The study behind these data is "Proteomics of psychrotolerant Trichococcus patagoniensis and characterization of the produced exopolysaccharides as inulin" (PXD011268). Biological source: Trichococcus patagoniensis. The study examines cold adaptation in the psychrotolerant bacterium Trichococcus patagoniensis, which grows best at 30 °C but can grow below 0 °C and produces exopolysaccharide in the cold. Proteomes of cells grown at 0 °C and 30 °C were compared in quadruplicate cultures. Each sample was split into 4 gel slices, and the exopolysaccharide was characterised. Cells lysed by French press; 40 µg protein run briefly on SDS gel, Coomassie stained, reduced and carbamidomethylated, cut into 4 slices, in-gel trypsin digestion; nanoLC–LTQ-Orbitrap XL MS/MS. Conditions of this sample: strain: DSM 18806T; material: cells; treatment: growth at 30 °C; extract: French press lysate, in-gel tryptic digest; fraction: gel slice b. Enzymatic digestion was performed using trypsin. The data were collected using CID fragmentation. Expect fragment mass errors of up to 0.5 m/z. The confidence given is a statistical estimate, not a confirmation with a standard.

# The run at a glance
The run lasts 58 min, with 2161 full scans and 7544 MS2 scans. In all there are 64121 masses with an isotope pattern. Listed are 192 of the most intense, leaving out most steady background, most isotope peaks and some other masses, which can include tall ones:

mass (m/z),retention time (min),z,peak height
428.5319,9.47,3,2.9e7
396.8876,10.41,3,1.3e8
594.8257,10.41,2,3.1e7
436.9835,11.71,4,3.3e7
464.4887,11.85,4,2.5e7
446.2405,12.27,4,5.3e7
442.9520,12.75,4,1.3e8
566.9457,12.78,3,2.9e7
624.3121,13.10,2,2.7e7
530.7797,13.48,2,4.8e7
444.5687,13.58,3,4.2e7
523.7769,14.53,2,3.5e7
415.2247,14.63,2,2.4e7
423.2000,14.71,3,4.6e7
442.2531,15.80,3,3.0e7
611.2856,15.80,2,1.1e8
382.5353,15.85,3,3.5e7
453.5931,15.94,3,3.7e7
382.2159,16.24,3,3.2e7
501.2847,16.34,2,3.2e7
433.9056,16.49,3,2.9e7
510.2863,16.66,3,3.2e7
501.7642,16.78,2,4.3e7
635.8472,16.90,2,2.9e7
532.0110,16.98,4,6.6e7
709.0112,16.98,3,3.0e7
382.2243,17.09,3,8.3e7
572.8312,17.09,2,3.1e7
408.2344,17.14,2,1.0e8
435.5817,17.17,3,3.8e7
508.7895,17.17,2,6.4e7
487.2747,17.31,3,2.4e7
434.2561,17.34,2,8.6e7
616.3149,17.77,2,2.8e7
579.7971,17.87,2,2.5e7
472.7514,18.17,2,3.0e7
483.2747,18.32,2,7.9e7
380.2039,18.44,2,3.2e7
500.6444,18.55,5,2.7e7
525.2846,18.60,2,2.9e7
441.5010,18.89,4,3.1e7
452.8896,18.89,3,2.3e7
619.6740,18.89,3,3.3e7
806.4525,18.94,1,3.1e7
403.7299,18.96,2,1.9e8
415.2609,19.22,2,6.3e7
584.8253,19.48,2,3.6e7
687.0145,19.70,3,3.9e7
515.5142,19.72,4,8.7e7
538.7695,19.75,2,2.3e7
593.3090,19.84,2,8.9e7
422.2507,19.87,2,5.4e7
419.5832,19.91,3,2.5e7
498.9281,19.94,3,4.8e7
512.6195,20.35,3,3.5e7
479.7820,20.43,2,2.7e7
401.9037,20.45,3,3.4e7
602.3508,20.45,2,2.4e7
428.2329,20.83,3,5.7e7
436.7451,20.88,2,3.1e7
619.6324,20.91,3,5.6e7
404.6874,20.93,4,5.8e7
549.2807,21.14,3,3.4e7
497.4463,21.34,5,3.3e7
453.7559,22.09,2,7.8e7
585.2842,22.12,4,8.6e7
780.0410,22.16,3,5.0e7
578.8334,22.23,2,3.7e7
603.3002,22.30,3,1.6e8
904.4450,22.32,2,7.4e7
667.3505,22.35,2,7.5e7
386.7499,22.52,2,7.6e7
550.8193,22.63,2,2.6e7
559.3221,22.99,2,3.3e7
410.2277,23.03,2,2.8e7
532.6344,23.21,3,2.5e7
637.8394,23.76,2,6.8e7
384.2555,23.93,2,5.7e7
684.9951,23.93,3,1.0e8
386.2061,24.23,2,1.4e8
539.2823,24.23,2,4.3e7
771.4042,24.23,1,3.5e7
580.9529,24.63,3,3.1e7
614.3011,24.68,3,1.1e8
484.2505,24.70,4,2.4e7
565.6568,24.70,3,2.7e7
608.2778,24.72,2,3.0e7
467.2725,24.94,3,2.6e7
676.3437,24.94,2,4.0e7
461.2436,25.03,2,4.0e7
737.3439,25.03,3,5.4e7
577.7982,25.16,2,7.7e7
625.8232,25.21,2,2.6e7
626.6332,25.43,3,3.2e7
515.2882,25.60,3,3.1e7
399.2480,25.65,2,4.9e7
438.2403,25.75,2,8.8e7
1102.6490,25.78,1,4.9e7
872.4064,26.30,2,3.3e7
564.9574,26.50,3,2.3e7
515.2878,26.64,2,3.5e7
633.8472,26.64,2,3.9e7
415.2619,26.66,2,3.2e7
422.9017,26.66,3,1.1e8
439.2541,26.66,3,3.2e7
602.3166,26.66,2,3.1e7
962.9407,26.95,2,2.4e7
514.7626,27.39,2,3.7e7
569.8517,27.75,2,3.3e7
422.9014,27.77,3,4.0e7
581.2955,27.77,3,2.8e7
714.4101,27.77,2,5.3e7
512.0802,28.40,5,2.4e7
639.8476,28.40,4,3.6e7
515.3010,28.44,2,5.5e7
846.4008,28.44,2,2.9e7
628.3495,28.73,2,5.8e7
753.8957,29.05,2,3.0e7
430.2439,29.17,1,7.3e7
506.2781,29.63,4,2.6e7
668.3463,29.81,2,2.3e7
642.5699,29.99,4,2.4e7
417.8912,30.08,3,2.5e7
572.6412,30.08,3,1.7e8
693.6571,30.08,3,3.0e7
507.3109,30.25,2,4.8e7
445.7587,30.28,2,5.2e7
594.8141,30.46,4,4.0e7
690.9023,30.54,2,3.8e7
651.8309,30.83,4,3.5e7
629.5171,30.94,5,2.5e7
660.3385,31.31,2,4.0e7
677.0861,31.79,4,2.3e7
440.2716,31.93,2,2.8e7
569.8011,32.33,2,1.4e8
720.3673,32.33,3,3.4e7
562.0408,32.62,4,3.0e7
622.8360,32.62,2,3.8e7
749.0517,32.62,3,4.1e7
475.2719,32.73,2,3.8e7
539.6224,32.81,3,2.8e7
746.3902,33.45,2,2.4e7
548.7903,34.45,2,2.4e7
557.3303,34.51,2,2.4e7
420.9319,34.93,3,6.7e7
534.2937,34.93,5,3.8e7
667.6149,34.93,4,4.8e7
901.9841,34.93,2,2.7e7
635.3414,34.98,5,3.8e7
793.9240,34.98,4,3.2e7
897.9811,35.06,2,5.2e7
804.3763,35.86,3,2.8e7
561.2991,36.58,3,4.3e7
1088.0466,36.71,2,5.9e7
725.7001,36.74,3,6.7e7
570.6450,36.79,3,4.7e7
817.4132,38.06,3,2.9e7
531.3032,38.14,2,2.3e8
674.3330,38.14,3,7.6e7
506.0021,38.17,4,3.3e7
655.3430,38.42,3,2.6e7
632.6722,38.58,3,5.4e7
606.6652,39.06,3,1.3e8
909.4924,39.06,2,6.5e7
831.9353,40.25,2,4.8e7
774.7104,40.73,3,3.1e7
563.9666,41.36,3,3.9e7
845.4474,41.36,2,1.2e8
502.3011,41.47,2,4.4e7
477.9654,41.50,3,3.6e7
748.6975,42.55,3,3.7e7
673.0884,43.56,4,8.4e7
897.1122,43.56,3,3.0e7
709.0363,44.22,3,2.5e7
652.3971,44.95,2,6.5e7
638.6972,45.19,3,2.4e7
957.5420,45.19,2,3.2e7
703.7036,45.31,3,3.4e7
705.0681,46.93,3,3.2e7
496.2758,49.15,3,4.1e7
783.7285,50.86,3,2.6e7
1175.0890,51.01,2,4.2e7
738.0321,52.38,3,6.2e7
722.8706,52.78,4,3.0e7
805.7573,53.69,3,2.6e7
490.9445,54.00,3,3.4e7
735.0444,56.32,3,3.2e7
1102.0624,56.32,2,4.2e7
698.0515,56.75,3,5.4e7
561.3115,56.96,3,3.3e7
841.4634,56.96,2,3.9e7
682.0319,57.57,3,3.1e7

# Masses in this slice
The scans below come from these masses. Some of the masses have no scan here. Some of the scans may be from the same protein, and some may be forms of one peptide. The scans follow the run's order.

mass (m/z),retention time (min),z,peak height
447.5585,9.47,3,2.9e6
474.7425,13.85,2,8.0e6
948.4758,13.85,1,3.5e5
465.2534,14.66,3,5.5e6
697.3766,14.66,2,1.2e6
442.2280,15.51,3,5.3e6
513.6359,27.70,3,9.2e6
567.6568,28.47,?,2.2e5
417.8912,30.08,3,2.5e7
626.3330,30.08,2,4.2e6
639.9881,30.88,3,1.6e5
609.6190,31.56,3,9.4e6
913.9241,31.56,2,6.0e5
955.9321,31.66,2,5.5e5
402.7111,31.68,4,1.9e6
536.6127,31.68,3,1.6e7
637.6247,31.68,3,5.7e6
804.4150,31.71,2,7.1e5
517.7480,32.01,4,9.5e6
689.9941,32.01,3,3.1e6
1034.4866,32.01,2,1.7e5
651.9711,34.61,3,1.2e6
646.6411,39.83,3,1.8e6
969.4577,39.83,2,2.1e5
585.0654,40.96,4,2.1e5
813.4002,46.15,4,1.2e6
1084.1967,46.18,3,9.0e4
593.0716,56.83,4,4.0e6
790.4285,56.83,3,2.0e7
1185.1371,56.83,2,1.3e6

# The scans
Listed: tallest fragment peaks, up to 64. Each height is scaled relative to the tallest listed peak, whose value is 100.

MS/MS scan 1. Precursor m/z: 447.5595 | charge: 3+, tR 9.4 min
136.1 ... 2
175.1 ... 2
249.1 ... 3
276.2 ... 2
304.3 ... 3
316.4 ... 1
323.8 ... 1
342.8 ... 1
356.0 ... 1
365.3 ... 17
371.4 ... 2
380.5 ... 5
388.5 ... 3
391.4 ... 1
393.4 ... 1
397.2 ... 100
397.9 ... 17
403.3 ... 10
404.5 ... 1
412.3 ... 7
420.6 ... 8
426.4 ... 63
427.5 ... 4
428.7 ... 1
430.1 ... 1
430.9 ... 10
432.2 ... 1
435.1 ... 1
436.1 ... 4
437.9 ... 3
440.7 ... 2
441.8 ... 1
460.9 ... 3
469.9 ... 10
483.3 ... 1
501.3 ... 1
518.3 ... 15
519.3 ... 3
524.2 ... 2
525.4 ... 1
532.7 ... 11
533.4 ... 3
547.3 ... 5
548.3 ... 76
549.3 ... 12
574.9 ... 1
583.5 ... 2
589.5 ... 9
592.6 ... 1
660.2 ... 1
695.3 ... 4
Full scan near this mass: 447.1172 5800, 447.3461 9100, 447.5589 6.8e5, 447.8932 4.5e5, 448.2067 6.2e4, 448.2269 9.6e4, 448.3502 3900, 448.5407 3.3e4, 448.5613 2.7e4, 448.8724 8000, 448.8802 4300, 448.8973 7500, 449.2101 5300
Sequence: YLRDM[+15.9949]KDVER
P(correct): 99%
Close rivals: none close
From: Aldehyde-alcohol dehydrogenase (C8U37_1337, A0A2T5I843)
Fragment annotation: 397.2 is y6++, 548.3 is b4+, 518.3 is y4+, 549.3 is b4+ isotope, 532.7 is y8++, 403.3 is y3+, 469.9 is b7++, 589.5 is y9++, 412.3 is b6++, 695.3 is b5+, 460.9 is b7-H2O++, 304.3 is y2+, 249.1 is a2+, 404.5 is y3+ isotope

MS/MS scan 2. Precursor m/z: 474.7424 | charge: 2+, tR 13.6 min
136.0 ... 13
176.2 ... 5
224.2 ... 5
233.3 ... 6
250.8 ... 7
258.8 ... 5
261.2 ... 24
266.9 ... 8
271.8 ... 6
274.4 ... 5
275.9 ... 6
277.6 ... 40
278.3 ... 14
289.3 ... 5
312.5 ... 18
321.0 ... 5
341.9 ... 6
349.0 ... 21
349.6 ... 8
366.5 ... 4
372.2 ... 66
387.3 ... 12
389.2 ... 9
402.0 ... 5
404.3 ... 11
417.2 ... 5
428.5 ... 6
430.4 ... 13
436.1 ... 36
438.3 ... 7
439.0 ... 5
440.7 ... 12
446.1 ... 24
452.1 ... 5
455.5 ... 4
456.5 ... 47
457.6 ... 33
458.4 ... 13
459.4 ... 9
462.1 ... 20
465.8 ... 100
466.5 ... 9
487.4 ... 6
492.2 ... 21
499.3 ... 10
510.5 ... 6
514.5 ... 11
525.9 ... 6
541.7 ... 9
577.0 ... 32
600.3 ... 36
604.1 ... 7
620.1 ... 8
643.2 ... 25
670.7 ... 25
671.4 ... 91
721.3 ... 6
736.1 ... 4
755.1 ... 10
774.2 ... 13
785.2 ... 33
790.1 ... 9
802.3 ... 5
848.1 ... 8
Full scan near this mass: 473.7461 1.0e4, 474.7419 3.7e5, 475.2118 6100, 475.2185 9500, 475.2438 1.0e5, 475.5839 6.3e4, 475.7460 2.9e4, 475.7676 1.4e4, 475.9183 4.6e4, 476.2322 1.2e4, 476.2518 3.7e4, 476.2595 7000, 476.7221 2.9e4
Sequence: YNAIDPQK
P(correct): 99%
Close rivals: none close
From: Aldehyde-alcohol dehydrogenase (C8U37_1337, A0A2T5I843)
Fragment annotation: 465.8 is parent-H2O++, 671.4 is y6+, 372.2 is y3+, 600.3 is y5+, 785.2 is y7+, 577.0 is b5+, 349.0 is b3+, 462.1 is b4+, 802.3 is b7+, 321.0 is a3+

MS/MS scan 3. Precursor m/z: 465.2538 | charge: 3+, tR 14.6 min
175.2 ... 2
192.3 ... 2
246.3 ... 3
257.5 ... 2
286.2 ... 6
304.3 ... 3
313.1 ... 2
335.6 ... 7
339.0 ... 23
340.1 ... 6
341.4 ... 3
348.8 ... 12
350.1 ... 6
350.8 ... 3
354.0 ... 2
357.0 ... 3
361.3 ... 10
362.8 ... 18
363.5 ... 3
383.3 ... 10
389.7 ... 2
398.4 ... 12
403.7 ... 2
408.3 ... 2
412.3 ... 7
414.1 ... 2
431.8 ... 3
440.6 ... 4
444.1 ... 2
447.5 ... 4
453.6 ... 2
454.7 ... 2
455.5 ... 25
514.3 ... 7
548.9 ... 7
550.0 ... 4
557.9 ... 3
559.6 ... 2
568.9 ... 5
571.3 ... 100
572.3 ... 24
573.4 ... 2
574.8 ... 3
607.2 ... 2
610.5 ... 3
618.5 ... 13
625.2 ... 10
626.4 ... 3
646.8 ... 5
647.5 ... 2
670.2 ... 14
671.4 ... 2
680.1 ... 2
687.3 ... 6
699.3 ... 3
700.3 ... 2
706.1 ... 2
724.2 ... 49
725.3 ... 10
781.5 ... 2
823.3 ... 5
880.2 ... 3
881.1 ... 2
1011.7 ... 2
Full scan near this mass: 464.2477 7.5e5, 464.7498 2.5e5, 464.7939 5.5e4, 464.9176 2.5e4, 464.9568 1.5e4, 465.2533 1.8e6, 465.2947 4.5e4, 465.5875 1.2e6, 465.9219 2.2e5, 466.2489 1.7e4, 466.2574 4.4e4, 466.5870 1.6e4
Sequence: TGVRPNVVGMHAR
P(correct): 99%
Close rivals: none close
From: Aldehyde-alcohol dehydrogenase (C8U37_1337, A0A2T5I843)
Fragment annotation: 571.3 is y5+, 724.2 is b7+, 572.3 is y5+ isotope, 362.8 is b7++, 670.2 is y6+, 618.5 is y11++, 383.3 is y3+, 625.2 is b6+, 725.3 is b7+ isotope, 412.3 is b8++, 335.6 is y6++, 514.3 is y4+, 286.2 is y5++, 823.3 is b8+, 568.9 is y10++, 646.8 is y12++, 440.6 is b9++, 574.8 is b11++, 626.4 is b6+ isotope, 175.2 is y1+, 313.1 is b6++

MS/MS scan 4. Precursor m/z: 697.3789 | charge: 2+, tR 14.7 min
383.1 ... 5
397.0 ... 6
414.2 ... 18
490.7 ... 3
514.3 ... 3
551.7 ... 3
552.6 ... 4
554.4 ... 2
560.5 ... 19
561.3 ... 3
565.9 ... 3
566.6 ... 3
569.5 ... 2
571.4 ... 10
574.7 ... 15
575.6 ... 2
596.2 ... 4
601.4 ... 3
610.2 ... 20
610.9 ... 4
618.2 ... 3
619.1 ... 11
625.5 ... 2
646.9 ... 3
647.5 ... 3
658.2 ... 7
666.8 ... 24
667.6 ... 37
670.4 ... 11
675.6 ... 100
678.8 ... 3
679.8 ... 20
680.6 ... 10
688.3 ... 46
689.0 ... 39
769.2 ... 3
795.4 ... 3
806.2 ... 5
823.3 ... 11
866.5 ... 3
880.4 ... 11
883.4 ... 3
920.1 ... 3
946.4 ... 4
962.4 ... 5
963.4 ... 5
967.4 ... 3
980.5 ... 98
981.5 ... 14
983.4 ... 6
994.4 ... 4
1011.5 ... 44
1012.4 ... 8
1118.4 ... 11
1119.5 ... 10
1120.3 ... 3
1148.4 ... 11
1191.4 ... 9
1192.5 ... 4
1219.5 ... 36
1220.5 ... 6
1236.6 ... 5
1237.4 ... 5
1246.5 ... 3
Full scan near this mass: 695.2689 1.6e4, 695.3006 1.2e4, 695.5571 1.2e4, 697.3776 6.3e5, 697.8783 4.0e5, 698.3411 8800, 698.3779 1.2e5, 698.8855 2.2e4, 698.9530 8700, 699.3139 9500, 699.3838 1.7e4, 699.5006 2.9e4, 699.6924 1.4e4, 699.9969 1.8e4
The same neutral mass as scan 3, at another charge and at about the same time. Recurring here: scan 3's b8+, b11++, y3+, y4+, y5+, y6+ and y12++.
Sequence: TGVRPNVVGMHAR
P(correct): 99%
Close rivals: none close
From: Aldehyde-alcohol dehydrogenase (C8U37_1337, A0A2T5I843)
Fragment annotation: 980.5 is y9+, 688.3 is parent-H2O++, 1011.5 is b10+, 1219.5 is b12+, 610.2 is b12++, 414.2 is b4+, 574.7 is b11++, 981.5 is y9+ isotope, 880.4 is b9+, 1148.4 is b11+, 823.3 is b8+, 670.4 is y6+, 571.4 is y5+, 1012.4 is b10+ isotope, 1220.5 is b12+ isotope, 397.0 is b4-NH3+, 963.4 is y9-NH3+, 962.4 is y9-H2O+, 383.1 is y3+, 994.4 is b10-NH3+, 769.2 is y7+, 646.9 is y12++, 883.4 is y8+, 490.7 is y9++, 514.3 is y4+, 795.4 is a8+

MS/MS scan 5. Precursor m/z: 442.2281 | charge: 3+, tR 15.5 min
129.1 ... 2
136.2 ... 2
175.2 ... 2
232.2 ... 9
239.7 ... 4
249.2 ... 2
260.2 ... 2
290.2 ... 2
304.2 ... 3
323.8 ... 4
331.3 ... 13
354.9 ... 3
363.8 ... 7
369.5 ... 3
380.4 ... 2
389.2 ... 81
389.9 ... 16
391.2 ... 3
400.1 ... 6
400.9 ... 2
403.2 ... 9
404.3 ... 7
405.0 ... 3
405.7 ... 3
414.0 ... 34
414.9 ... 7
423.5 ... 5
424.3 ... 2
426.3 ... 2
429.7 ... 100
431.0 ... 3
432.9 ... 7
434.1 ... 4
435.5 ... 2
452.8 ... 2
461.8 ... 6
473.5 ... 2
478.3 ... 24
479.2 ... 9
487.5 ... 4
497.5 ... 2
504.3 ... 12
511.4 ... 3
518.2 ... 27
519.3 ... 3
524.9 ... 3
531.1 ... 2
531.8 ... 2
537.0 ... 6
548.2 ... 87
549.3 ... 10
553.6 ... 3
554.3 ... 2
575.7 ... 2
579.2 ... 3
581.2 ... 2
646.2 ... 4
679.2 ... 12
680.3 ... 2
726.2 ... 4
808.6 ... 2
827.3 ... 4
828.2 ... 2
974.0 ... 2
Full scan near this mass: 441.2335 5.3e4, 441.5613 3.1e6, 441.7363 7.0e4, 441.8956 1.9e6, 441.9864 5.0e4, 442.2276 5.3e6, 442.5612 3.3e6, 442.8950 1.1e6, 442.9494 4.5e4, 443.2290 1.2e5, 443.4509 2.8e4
Relative to scan 1, the neutral mass is about 15.99 Da lighter. Recurring here: that scan's b4+, y2+, y3+ and y4+. Moved by the same mass, divided by the ion's charge: that scan's b5+ to 679.2, b7++ to 461.8, y6++ to 389.2, y8++ to 524.9, y9++ to 581.2.
Sequence: YLRDMKDVER
P(correct): 99%
Close rivals: none close
From: Aldehyde-alcohol dehydrogenase (C8U37_1337, A0A2T5I843)
Fragment annotation: 548.2 is b4+, 389.2 is y6++, 518.2 is y4+, 331.3 is b5-H2O++, 679.2 is b5+, 549.3 is b4+ isotope, 403.2 is y3+, 461.8 is b7++, 646.2 is y5+, 323.8 is y5++, 519.3 is y4+ isotope, 524.9 is y8++, 304.2 is y2+, 511.4 is b8++, 581.2 is y9++, 680.3 is b5+ isotope

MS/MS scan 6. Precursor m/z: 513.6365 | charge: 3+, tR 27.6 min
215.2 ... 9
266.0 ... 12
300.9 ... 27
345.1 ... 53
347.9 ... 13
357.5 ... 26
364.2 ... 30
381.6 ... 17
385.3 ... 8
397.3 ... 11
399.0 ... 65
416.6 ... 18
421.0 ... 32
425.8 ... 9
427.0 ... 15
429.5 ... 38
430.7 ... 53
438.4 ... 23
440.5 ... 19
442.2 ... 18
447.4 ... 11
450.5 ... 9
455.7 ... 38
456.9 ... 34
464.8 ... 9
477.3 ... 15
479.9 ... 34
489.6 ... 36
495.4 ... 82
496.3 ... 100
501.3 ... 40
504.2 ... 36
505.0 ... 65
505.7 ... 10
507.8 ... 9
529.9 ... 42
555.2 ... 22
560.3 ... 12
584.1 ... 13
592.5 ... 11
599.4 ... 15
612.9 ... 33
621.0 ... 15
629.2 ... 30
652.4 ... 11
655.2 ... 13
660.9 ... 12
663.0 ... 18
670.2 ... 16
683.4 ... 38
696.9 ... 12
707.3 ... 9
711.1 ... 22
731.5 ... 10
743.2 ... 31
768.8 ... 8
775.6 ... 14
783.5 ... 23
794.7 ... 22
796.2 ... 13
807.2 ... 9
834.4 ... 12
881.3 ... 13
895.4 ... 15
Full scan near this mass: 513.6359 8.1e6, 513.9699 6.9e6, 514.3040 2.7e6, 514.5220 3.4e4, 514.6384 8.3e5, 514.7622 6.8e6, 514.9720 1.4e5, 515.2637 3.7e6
Sequence: KIAELAGLNVPANTK
P(correct): 99%
Close rivals: none close
From: Aldehyde-alcohol dehydrogenase (C8U37_1337, A0A2T5I843)
Fragment annotation: 505.0 is b10++, 399.0 is b8++, 529.9 is y5+, 455.7 is b9++, 683.4 is b7+, 743.2 is y7+, 629.2 is y6+, 555.2 is b5+, 442.2 is b4+, 796.2 is b8+, 696.9 is b14++ or y14-H2O++, 507.8 is parent-H2O+++

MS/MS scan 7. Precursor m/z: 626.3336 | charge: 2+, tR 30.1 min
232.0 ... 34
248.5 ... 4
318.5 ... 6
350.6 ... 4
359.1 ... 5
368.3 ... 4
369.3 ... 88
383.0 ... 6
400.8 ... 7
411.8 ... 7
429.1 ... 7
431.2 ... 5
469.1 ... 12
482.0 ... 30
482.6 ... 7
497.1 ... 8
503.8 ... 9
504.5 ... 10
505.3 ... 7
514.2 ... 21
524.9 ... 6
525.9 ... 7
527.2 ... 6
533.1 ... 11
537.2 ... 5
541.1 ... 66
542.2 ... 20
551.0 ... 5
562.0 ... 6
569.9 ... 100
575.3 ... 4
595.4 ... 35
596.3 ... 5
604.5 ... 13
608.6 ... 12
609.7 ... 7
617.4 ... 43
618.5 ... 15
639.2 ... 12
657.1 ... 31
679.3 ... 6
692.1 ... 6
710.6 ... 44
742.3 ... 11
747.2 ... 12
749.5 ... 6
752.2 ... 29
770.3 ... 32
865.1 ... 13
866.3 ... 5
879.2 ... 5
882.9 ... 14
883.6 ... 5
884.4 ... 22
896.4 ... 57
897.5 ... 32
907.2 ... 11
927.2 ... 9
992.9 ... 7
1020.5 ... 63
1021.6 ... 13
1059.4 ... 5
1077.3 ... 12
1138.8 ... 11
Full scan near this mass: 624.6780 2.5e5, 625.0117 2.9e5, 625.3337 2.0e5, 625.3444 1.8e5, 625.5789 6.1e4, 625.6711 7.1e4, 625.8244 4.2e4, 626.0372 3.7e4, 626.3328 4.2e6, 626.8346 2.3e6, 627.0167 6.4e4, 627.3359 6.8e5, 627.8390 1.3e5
Sequence: IGGQWDLIHGR
P(correct): 99%
Close rivals: none close
From: Aldehyde-alcohol dehydrogenase (C8U37_1337, A0A2T5I843)
Fragment annotation: 569.9 is y10++, 369.3 is y3+, 541.1 is y9++, 1020.5 is b9+, 896.4 is y7+, 710.6 is y6+, 617.4 is parent-H2O++, 595.4 is y5+, 232.0 is y2+, 770.3 is b7+, 897.5 is y7+ isotope, 657.1 is b6+, 482.0 is y4+, 752.2 is b7-H2O+, 514.2 is a5+, 1021.6 is b9+ isotope, 639.2 is b6-H2O+, 1077.3 is b10+, 742.3 is a7+, 503.8 is y8-H2O++, 883.6 is b8+, 596.3 is y5+ isotope, 1059.4 is b10-H2O+

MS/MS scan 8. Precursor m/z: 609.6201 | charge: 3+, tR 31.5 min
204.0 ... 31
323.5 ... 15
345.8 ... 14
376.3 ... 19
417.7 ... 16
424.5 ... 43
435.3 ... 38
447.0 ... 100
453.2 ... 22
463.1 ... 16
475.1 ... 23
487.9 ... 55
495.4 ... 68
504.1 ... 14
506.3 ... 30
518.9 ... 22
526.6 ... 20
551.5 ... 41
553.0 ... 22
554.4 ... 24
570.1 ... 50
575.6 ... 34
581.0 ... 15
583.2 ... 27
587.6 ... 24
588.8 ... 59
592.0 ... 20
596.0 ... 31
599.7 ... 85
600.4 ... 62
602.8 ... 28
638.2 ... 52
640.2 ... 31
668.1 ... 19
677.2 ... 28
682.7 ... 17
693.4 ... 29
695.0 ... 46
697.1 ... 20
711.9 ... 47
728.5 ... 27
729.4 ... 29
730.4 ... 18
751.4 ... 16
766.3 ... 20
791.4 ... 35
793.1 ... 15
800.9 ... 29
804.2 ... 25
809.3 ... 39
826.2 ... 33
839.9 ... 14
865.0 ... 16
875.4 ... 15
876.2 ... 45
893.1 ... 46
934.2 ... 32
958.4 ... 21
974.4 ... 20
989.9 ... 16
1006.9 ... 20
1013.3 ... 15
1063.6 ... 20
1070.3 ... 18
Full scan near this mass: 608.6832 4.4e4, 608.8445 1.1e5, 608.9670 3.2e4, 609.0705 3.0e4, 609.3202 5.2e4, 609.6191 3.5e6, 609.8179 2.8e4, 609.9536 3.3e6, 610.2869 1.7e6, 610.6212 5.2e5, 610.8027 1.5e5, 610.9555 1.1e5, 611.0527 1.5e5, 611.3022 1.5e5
Sequence: MNFKDQGITDEMLER
P(correct): 99%
Close rivals: none close
From: Aldehyde-alcohol dehydrogenase (C8U37_1337, A0A2T5I843)
Fragment annotation: 447.0 is y7++, 791.4 is y13++, 575.6 is b10++, 640.2 is b11++, 677.2 is y5+, 1063.6 is y9+, 504.1 is y8++

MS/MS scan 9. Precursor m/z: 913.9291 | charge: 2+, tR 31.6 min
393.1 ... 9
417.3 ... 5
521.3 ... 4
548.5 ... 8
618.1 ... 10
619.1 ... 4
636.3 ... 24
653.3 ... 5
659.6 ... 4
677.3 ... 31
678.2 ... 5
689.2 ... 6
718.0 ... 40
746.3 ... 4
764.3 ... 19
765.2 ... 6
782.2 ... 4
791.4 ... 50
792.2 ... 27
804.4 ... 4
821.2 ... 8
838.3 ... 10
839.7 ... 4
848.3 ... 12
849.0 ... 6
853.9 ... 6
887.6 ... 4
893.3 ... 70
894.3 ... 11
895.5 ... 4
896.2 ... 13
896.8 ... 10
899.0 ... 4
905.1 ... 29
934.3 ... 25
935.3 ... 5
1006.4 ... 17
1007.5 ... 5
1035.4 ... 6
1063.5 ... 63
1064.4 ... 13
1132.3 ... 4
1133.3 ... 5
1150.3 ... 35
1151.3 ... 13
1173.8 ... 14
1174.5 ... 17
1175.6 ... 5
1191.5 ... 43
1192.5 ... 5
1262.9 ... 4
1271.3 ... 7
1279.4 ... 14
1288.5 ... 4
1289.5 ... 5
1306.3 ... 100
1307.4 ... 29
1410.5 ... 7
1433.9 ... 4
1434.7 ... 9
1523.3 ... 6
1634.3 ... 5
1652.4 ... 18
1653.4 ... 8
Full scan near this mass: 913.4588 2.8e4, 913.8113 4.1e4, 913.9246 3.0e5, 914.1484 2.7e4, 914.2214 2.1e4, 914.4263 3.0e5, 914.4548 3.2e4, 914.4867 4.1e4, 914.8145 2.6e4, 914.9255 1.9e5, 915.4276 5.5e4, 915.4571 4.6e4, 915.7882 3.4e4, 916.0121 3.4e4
The same neutral mass as scan 8, in a different charge state and at about the same time. Shared peaks include scan 8's y5+, y9+ and y13++.
Sequence: MNFKDQGITDEMLER
P(correct): 99%
Close rivals: none close
From: Aldehyde-alcohol dehydrogenase (C8U37_1337, A0A2T5I843)
Fragment annotation: 1306.3 is y11+, 893.3 is y7+, 1063.5 is y9+, 791.4 is y13++, 1191.5 is y10+, 718.0 is y12++, 1150.3 is b10+, 677.3 is y5+, 1307.4 is y11+ isotope, 905.1 is parent-H2O++, 934.3 is b8+, 636.3 is b5+, 764.3 is b6+, 1652.4 is b14+, 1006.4 is y8+, 1174.5 is y10-NH3+, 1279.4 is b11+, 1064.4 is y9+ isotope, 1151.3 is b10+ isotope, 848.3 is y14++, 894.3 is y7+ isotope, 618.1 is b5-H2O+, 1434.7 is y12+, 393.1 is b3+, 1653.4 is b14+ isotope, 821.2 is b7+, 1410.5 is b12+, 1035.4 is b9+, 765.2 is b6+ isotope, 1192.5 is y10+ isotope, 1175.6 is y10-NH3+ isotope, 417.3 is y3+, 1133.3 is b10-NH3+, 935.3 is b8+ isotope, 1289.5 is y11-NH3+, 678.2 is y5+ isotope, 1288.5 is y11-H2O+, 746.3 is b6-H2O+, 521.3 is b4+, 1132.3 is b10-H2O+, 804.4 is b7-NH3+

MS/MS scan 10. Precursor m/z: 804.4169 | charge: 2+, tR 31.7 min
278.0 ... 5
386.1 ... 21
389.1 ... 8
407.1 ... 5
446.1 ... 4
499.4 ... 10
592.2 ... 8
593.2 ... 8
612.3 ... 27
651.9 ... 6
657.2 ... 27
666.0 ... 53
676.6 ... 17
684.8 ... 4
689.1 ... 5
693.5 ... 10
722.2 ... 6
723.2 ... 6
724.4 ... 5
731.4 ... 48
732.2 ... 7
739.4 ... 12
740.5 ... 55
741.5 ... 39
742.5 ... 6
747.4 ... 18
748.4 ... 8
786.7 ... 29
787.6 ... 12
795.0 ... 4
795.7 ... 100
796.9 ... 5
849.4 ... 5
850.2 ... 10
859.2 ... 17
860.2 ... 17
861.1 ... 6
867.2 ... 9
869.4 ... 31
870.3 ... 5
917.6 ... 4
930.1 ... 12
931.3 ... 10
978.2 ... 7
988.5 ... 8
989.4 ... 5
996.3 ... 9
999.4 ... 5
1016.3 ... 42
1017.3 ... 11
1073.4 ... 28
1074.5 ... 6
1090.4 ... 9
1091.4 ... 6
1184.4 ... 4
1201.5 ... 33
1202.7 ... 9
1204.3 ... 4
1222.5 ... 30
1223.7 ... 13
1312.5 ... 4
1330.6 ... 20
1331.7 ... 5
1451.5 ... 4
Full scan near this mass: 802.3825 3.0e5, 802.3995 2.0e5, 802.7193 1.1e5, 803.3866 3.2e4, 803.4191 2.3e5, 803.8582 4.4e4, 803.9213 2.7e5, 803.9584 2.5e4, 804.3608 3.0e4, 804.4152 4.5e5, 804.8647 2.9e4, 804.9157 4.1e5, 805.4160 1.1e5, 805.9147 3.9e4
Sequence: RNDLIEQFGKEMK
P(correct): 99%
Close rivals: none close
From: Aldehyde-alcohol dehydrogenase (C8U37_1337, A0A2T5I843)
Fragment annotation: 795.7 is parent-H2O++, 666.0 is b11++, 731.4 is b12++, 1016.3 is b8+, 1201.5 is b10+, 869.4 is b7+, 1222.5 is y10+, 1073.4 is b9+, 612.3 is b5+, 386.1 is b3+, 1330.6 is b11+, 739.4 is y6+, 1017.3 is b8+ isotope, 850.2 is y7-NH3+, 499.4 is b4+, 996.3 is y8+, 1202.7 is b10+ isotope, 867.2 is y7+, 389.1 is y3-H2O+, 988.5 is a8+, 592.2 is y5+, 1074.5 is b9+ isotope, 849.4 is y7-H2O+, 1331.7 is b11+ isotope, 999.4 is b8-NH3+, 870.3 is b7+ isotope, 407.1 is y3+, 278.0 is y2+, 1312.5 is b11-H2O+, 1451.5 is y12+, 1184.4 is b10-NH3+

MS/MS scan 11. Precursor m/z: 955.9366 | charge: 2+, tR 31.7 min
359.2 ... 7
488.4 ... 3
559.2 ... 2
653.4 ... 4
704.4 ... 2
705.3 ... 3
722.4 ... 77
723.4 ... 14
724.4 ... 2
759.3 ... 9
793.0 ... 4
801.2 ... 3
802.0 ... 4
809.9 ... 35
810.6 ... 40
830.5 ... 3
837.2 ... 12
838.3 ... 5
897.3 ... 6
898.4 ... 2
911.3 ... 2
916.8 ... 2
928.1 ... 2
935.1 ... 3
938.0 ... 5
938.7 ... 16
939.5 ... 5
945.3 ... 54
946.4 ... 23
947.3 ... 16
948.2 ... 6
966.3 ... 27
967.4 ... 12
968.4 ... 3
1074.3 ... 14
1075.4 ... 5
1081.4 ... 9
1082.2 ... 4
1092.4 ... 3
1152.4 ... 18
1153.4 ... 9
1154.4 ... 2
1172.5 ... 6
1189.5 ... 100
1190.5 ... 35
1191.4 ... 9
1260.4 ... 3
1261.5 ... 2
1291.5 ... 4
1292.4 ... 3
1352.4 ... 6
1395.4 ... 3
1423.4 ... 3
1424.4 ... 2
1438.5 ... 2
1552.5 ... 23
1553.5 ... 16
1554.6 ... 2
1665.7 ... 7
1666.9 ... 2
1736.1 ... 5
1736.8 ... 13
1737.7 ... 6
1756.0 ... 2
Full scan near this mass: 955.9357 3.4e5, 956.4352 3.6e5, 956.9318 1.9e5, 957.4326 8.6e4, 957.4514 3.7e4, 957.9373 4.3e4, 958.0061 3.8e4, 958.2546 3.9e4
Sequence: YEYFRADEDYAEIAR
P(correct): 99%
Close rivals: none close
From: Aldehyde-alcohol dehydrogenase (C8U37_1337, A0A2T5I843)
Fragment annotation: 1189.5 is b9+, 722.4 is y6+, 945.3 is b7+, 809.9 is y13++, 1190.5 is b9+ isotope, 966.3 is y8+, 946.4 is b7+ isotope, 1552.5 is b12+, 1152.4 is y10+, 1553.5 is b12+ isotope, 723.4 is y6+ isotope, 1074.3 is b8+, 1736.8 is b14+, 837.2 is y7+, 967.4 is y8+ isotope, 759.3 is b5+, 1153.4 is y10+ isotope, 1081.4 is y9+, 1665.7 is b13+, 359.2 is y3+, 1172.5 is b9-NH3+, 1737.7 is b14+ isotope, 1352.4 is b10+, 1075.4 is b8+ isotope, 838.3 is y7+ isotope, 1082.2 is y9+ isotope, 1291.5 is y11-NH3+, 1292.4 is y11-NH3+ isotope, 1423.4 is b11+, 705.3 is y6-NH3+, 1395.4 is a11+, 559.2 is y5+, 1424.4 is b11+ isotope, 1438.5 is y12-NH3+

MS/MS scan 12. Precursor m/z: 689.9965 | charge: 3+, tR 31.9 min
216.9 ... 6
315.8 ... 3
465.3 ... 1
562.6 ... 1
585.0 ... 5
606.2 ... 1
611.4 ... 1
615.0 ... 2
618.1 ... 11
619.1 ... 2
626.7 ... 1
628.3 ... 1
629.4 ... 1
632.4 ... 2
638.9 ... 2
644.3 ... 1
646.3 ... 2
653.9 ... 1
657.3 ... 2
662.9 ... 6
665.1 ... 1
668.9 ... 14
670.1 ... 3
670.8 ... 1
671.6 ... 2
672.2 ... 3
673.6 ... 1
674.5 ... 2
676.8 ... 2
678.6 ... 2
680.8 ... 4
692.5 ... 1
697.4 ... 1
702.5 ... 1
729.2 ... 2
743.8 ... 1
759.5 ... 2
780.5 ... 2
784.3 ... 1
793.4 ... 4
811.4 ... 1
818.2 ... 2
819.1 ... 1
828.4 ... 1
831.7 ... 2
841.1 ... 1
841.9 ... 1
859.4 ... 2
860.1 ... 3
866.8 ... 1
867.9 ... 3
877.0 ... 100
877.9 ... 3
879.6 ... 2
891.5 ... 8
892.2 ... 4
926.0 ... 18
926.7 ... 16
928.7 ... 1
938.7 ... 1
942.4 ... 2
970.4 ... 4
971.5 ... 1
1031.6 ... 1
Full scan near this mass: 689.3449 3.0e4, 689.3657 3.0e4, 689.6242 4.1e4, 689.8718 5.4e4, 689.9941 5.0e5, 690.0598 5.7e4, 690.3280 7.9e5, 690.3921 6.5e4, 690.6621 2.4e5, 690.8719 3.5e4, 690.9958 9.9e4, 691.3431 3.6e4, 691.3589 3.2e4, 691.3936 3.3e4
Sequence: SEVPVVDDYKFGFHDDAK
P(correct): 99%
Close rivals: none close
From: Iron-regulated ABC transporter membrane component SufB (C8U37_11210, A0A2T5IIW4)
Fragment annotation: 877.0 is y15++, 926.0 is b16++, 926.7 is y16++, 668.9 is b12++, 618.1 is y16+++, 216.9 is b2+, 729.2 is y12++

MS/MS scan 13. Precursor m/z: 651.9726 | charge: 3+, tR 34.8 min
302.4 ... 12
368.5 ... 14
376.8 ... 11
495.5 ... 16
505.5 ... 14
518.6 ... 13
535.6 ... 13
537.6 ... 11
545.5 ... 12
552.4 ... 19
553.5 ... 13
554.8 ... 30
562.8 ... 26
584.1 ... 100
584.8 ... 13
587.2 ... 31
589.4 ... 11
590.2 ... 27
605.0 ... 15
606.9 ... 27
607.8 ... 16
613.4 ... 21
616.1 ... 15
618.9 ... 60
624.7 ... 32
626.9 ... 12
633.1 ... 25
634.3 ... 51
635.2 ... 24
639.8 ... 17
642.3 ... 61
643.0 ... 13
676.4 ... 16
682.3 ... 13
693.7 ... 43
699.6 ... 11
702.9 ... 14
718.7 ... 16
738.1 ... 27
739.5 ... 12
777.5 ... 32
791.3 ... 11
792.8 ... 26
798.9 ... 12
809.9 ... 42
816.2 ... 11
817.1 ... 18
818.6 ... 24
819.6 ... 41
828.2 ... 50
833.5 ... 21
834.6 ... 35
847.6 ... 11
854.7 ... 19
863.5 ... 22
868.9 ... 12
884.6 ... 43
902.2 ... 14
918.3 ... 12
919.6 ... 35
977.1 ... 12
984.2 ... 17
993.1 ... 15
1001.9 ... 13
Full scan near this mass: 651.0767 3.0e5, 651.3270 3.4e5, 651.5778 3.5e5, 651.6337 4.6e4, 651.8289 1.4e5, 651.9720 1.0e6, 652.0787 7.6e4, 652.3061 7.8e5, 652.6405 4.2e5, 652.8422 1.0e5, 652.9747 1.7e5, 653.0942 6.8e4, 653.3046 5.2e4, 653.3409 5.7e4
Sequence: EVSASKDEPQWM[+15.9949]LDFR
P(correct): 90%
Close rivals: none close
From: Iron-regulated ABC transporter membrane component SufB (C8U37_11210, A0A2T5IIW4)
Fragment annotation: 819.6 is y13++, 554.8 is y8++, 863.5 is y14++, 817.1 is b14++, 702.9 is b12++

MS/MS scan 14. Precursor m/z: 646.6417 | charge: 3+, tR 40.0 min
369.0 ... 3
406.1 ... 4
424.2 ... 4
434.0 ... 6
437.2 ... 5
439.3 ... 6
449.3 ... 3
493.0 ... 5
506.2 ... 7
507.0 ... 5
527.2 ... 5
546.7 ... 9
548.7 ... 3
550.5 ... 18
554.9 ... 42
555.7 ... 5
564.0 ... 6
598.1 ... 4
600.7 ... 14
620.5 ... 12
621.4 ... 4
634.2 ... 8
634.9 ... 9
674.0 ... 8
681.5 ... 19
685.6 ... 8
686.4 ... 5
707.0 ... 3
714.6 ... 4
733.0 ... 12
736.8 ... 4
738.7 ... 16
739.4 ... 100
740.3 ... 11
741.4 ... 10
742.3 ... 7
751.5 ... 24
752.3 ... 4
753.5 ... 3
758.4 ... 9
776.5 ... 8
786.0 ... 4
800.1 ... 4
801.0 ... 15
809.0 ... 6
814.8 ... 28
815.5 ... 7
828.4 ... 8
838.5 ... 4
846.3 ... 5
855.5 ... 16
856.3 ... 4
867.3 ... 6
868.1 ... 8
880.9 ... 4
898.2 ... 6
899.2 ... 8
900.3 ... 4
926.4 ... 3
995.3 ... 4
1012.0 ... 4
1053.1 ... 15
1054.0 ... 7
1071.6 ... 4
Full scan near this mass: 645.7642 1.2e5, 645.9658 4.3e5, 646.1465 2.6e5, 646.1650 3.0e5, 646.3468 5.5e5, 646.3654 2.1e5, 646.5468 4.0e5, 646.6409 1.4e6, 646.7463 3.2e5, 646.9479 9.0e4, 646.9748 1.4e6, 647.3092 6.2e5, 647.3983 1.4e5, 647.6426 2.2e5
Compared with scan 13, this peptide measures about 15.99 Da lighter. Moved by the same mass, divided by the ion's charge: scan 13's b14++ to 809.0, y8++ to 546.7, y14++ to 855.5.
Sequence: EVSASKDEPQWMLDFR
P(correct): 99%
Close rivals: none close
From: Iron-regulated ABC transporter membrane component SufB (C8U37_11210, A0A2T5IIW4)
Fragment annotation: 751.5 is b13++, 681.5 is y5+, 550.5 is y4+, 855.5 is y14++, 620.5 is b11-H2O++, 733.0 is y11++, 546.7 is y8++, 828.4 is b8-H2O+, 776.5 is y12++, 867.3 is y6+, 809.0 is b14++, 846.3 is b8+, 437.2 is y3+, 1071.6 is b10+

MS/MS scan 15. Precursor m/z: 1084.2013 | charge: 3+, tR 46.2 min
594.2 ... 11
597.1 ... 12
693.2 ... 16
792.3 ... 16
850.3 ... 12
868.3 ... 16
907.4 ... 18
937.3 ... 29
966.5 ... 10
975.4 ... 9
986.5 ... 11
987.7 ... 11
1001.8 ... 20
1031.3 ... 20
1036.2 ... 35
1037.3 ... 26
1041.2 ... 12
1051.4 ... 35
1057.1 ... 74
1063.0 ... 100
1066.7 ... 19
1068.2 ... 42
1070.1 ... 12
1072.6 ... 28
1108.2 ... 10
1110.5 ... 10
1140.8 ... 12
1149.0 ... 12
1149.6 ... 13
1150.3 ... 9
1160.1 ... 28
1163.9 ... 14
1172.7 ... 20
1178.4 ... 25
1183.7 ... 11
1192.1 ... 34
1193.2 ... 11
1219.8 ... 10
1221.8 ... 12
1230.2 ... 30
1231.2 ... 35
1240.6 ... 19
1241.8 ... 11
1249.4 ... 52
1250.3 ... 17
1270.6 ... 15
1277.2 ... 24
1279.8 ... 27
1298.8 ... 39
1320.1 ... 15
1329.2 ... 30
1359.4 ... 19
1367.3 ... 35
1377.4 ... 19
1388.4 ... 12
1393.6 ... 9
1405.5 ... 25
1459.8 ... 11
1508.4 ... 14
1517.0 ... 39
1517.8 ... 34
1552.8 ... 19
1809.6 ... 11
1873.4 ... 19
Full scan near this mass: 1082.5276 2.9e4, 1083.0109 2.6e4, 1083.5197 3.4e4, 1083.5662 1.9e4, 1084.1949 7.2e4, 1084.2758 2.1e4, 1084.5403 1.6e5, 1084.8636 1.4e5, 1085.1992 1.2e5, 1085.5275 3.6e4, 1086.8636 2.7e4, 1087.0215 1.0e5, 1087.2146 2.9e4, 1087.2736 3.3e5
Sequence: EFQLHNVYFAKPEEIQQLEDVVM[+15.9949]NDAK
P(correct): 99%
Close rivals: none close
From: Aldehyde-alcohol dehydrogenase (C8U37_1337, A0A2T5I843)
Fragment annotation: 1249.4 is b10+, 1517.0 is b25++, 1298.8 is y22++, 1051.4 is b17++, 1036.2 is y9+, 1367.3 is y23++, 1192.1 is y20++, 1230.2 is b20++, 1329.2 is b22++, 937.3 is y16++, 1279.8 is b21++, 1037.3 is y9+ isotope, 1405.5 is y12+, 1178.4 is b9+, 1031.3 is b8+, 1172.7 is b19++, 1001.8 is y17++, 1552.8 is b26++ or y26-NH3++, 1377.4 is b11+, 907.4 is y8+, 1250.3 is b10+ isotope, 792.3 is y7+, 693.2 is y6+, 868.3 is b7+, 1270.6 is b21-H2O++, 1320.1 is b22-H2O++, 1163.9 is b19-NH3++ or b19-H2O++, 850.3 is b7-H2O+, 1388.4 is y12-NH3+, 1041.2 is y26+++, 1459.8 is b24++, 987.7 is b16++, 594.2 is y5+, 1108.2 is b18++, 1110.5 is y19++, 1393.6 is b23-H2O++

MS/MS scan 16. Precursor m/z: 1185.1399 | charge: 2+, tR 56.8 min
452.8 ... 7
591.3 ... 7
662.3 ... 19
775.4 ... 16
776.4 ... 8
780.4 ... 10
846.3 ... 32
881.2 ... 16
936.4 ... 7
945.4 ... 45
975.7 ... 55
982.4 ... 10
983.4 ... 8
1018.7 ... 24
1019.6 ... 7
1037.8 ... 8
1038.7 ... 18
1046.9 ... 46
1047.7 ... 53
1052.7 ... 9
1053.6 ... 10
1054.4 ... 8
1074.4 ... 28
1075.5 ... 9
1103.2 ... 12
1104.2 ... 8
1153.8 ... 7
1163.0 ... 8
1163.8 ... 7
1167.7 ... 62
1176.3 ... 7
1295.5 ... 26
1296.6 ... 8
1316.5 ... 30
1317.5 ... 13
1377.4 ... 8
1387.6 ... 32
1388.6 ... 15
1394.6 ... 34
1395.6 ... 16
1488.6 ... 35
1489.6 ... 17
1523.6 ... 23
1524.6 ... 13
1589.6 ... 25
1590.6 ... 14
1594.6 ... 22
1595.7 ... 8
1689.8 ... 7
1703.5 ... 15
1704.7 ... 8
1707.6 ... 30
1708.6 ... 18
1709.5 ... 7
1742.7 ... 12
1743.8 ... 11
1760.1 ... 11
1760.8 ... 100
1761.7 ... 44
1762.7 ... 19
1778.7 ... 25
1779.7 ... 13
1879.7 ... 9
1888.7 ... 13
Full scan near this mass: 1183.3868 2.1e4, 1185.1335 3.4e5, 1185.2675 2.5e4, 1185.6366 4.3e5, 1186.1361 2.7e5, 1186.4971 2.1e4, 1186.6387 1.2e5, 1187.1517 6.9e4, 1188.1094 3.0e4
Sequence: YLGFKGNTTAELVEALATEITK
P(correct): 99%
Close rivals: none close
From: Aldehyde-alcohol dehydrogenase (C8U37_1337, A0A2T5I843)
Fragment annotation: 1760.8 is y17+, 1046.9 is y20++, 945.4 is y18++, 1761.7 is y17+ isotope, 1488.6 is y14+, 1394.6 is b13+, 846.3 is y8+, 1387.6 is y13+, 1316.5 is y12+, 1707.6 is b16+, 1074.4 is y10+, 1295.5 is b12+, 1778.7 is b17+, 1589.6 is y15+, 1018.7 is y19++, 1523.6 is b14+, 1594.6 is b15+, 662.3 is y6+, 1708.6 is b16+ isotope, 1489.6 is y14+ isotope, 881.2 is b8+, 775.4 is y7+, 1395.6 is b13+ isotope, 1388.6 is y13+ isotope, 1590.6 is y15+ isotope, 1779.7 is b17+ isotope, 1317.5 is y12+ isotope, 1888.7 is y18+, 1524.6 is b14+ isotope, 1742.7 is y17-H2O+, 1743.8 is y17-H2O+ isotope, 982.4 is b9+, 1075.5 is y10+ isotope, 1879.7 is b18+, 1296.6 is b12+ isotope, 1377.4 is b13-NH3+, 776.4 is y7+ isotope, 983.4 is b9+ isotope, 1037.8 is y20-H2O++, 1595.7 is b15+ isotope, 1689.8 is b16-H2O+

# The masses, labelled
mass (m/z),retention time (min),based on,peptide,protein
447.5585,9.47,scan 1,YLRDM[+15.9949]KDVER,Aldehyde-alcohol dehydrogenase (A0A2T5I843)
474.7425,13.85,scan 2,YNAIDPQK,Aldehyde-alcohol dehydrogenase (A0A2T5I843)
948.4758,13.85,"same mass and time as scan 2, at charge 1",YNAIDPQK,Aldehyde-alcohol dehydrogenase (A0A2T5I843)
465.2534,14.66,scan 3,TGVRPNVVGMHAR,Aldehyde-alcohol dehydrogenase (A0A2T5I843)
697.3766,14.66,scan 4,TGVRPNVVGMHAR,Aldehyde-alcohol dehydrogenase (A0A2T5I843)
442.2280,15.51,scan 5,YLRDMKDVER,Aldehyde-alcohol dehydrogenase (A0A2T5I843)
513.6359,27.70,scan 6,KIAELAGLNVPANTK,Aldehyde-alcohol dehydrogenase (A0A2T5I843)
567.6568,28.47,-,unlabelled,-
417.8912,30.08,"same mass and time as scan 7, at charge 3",IGGQWDLIHGR,Aldehyde-alcohol dehydrogenase (A0A2T5I843)
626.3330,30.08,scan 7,IGGQWDLIHGR,Aldehyde-alcohol dehydrogenase (A0A2T5I843)
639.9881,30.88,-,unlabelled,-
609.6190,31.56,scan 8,MNFKDQGITDEMLER,Aldehyde-alcohol dehydrogenase (A0A2T5I843)
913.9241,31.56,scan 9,MNFKDQGITDEMLER,Aldehyde-alcohol dehydrogenase (A0A2T5I843)
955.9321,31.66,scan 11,YEYFRADEDYAEIAR,Aldehyde-alcohol dehydrogenase (A0A2T5I843)
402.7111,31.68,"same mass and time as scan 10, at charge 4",RNDLIEQFGKEMK,Aldehyde-alcohol dehydrogenase (A0A2T5I843)
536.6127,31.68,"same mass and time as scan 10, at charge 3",RNDLIEQFGKEMK,Aldehyde-alcohol dehydrogenase (A0A2T5I843)
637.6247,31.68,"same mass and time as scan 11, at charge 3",YEYFRADEDYAEIAR,Aldehyde-alcohol dehydrogenase (A0A2T5I843)
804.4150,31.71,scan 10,RNDLIEQFGKEMK,Aldehyde-alcohol dehydrogenase (A0A2T5I843)
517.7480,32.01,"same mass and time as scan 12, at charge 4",SEVPVVDDYKFGFHDDAK,Iron-regulated ABC transporter membrane component SufB (A0A2T5IIW4)
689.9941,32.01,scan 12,SEVPVVDDYKFGFHDDAK,Iron-regulated ABC transporter membrane component SufB (A0A2T5IIW4)
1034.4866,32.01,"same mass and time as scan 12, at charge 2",SEVPVVDDYKFGFHDDAK,Iron-regulated ABC transporter membrane component SufB (A0A2T5IIW4)
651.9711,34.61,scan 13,EVSASKDEPQWM[+15.9949]LDFR,Iron-regulated ABC transporter membrane component SufB (A0A2T5IIW4)
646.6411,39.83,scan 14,EVSASKDEPQWMLDFR,Iron-regulated ABC transporter membrane component SufB (A0A2T5IIW4)
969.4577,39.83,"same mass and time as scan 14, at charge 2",EVSASKDEPQWMLDFR,Iron-regulated ABC transporter membrane component SufB (A0A2T5IIW4)
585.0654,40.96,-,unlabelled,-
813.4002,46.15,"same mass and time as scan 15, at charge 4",EFQLHNVYFAKPEEIQQLEDVVM[+15.9949]NDAK,Aldehyde-alcohol dehydrogenase (A0A2T5I843)
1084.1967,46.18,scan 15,EFQLHNVYFAKPEEIQQLEDVVM[+15.9949]NDAK,Aldehyde-alcohol dehydrogenase (A0A2T5I843)
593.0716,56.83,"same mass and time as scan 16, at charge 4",YLGFKGNTTAELVEALATEITK,Aldehyde-alcohol dehydrogenase (A0A2T5I843)
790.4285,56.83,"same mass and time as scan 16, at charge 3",YLGFKGNTTAELVEALATEITK,Aldehyde-alcohol dehydrogenase (A0A2T5I843)
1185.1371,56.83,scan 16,YLGFKGNTTAELVEALATEITK,Aldehyde-alcohol dehydrogenase (A0A2T5I843)

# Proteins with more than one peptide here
- Scans 1, 2, 3, 4, 5, 6, 7, 8, 9, 10, 11, 15 and 16: 10 peptides of Aldehyde-alcohol dehydrogenase (C8U37_1337, A0A2T5I843). These scans cover residues 277-331, 389-401, 479-488, 735-745, 757-764, 771-807 and 816-830 of its 867 residues.
- Scans 12, 13 and 14: 2 peptides of Iron-regulated ABC transporter membrane component SufB (C8U37_11210, A0A2T5IIW4). These scans cover residues 2-19 and 35-50 of its 464 residues.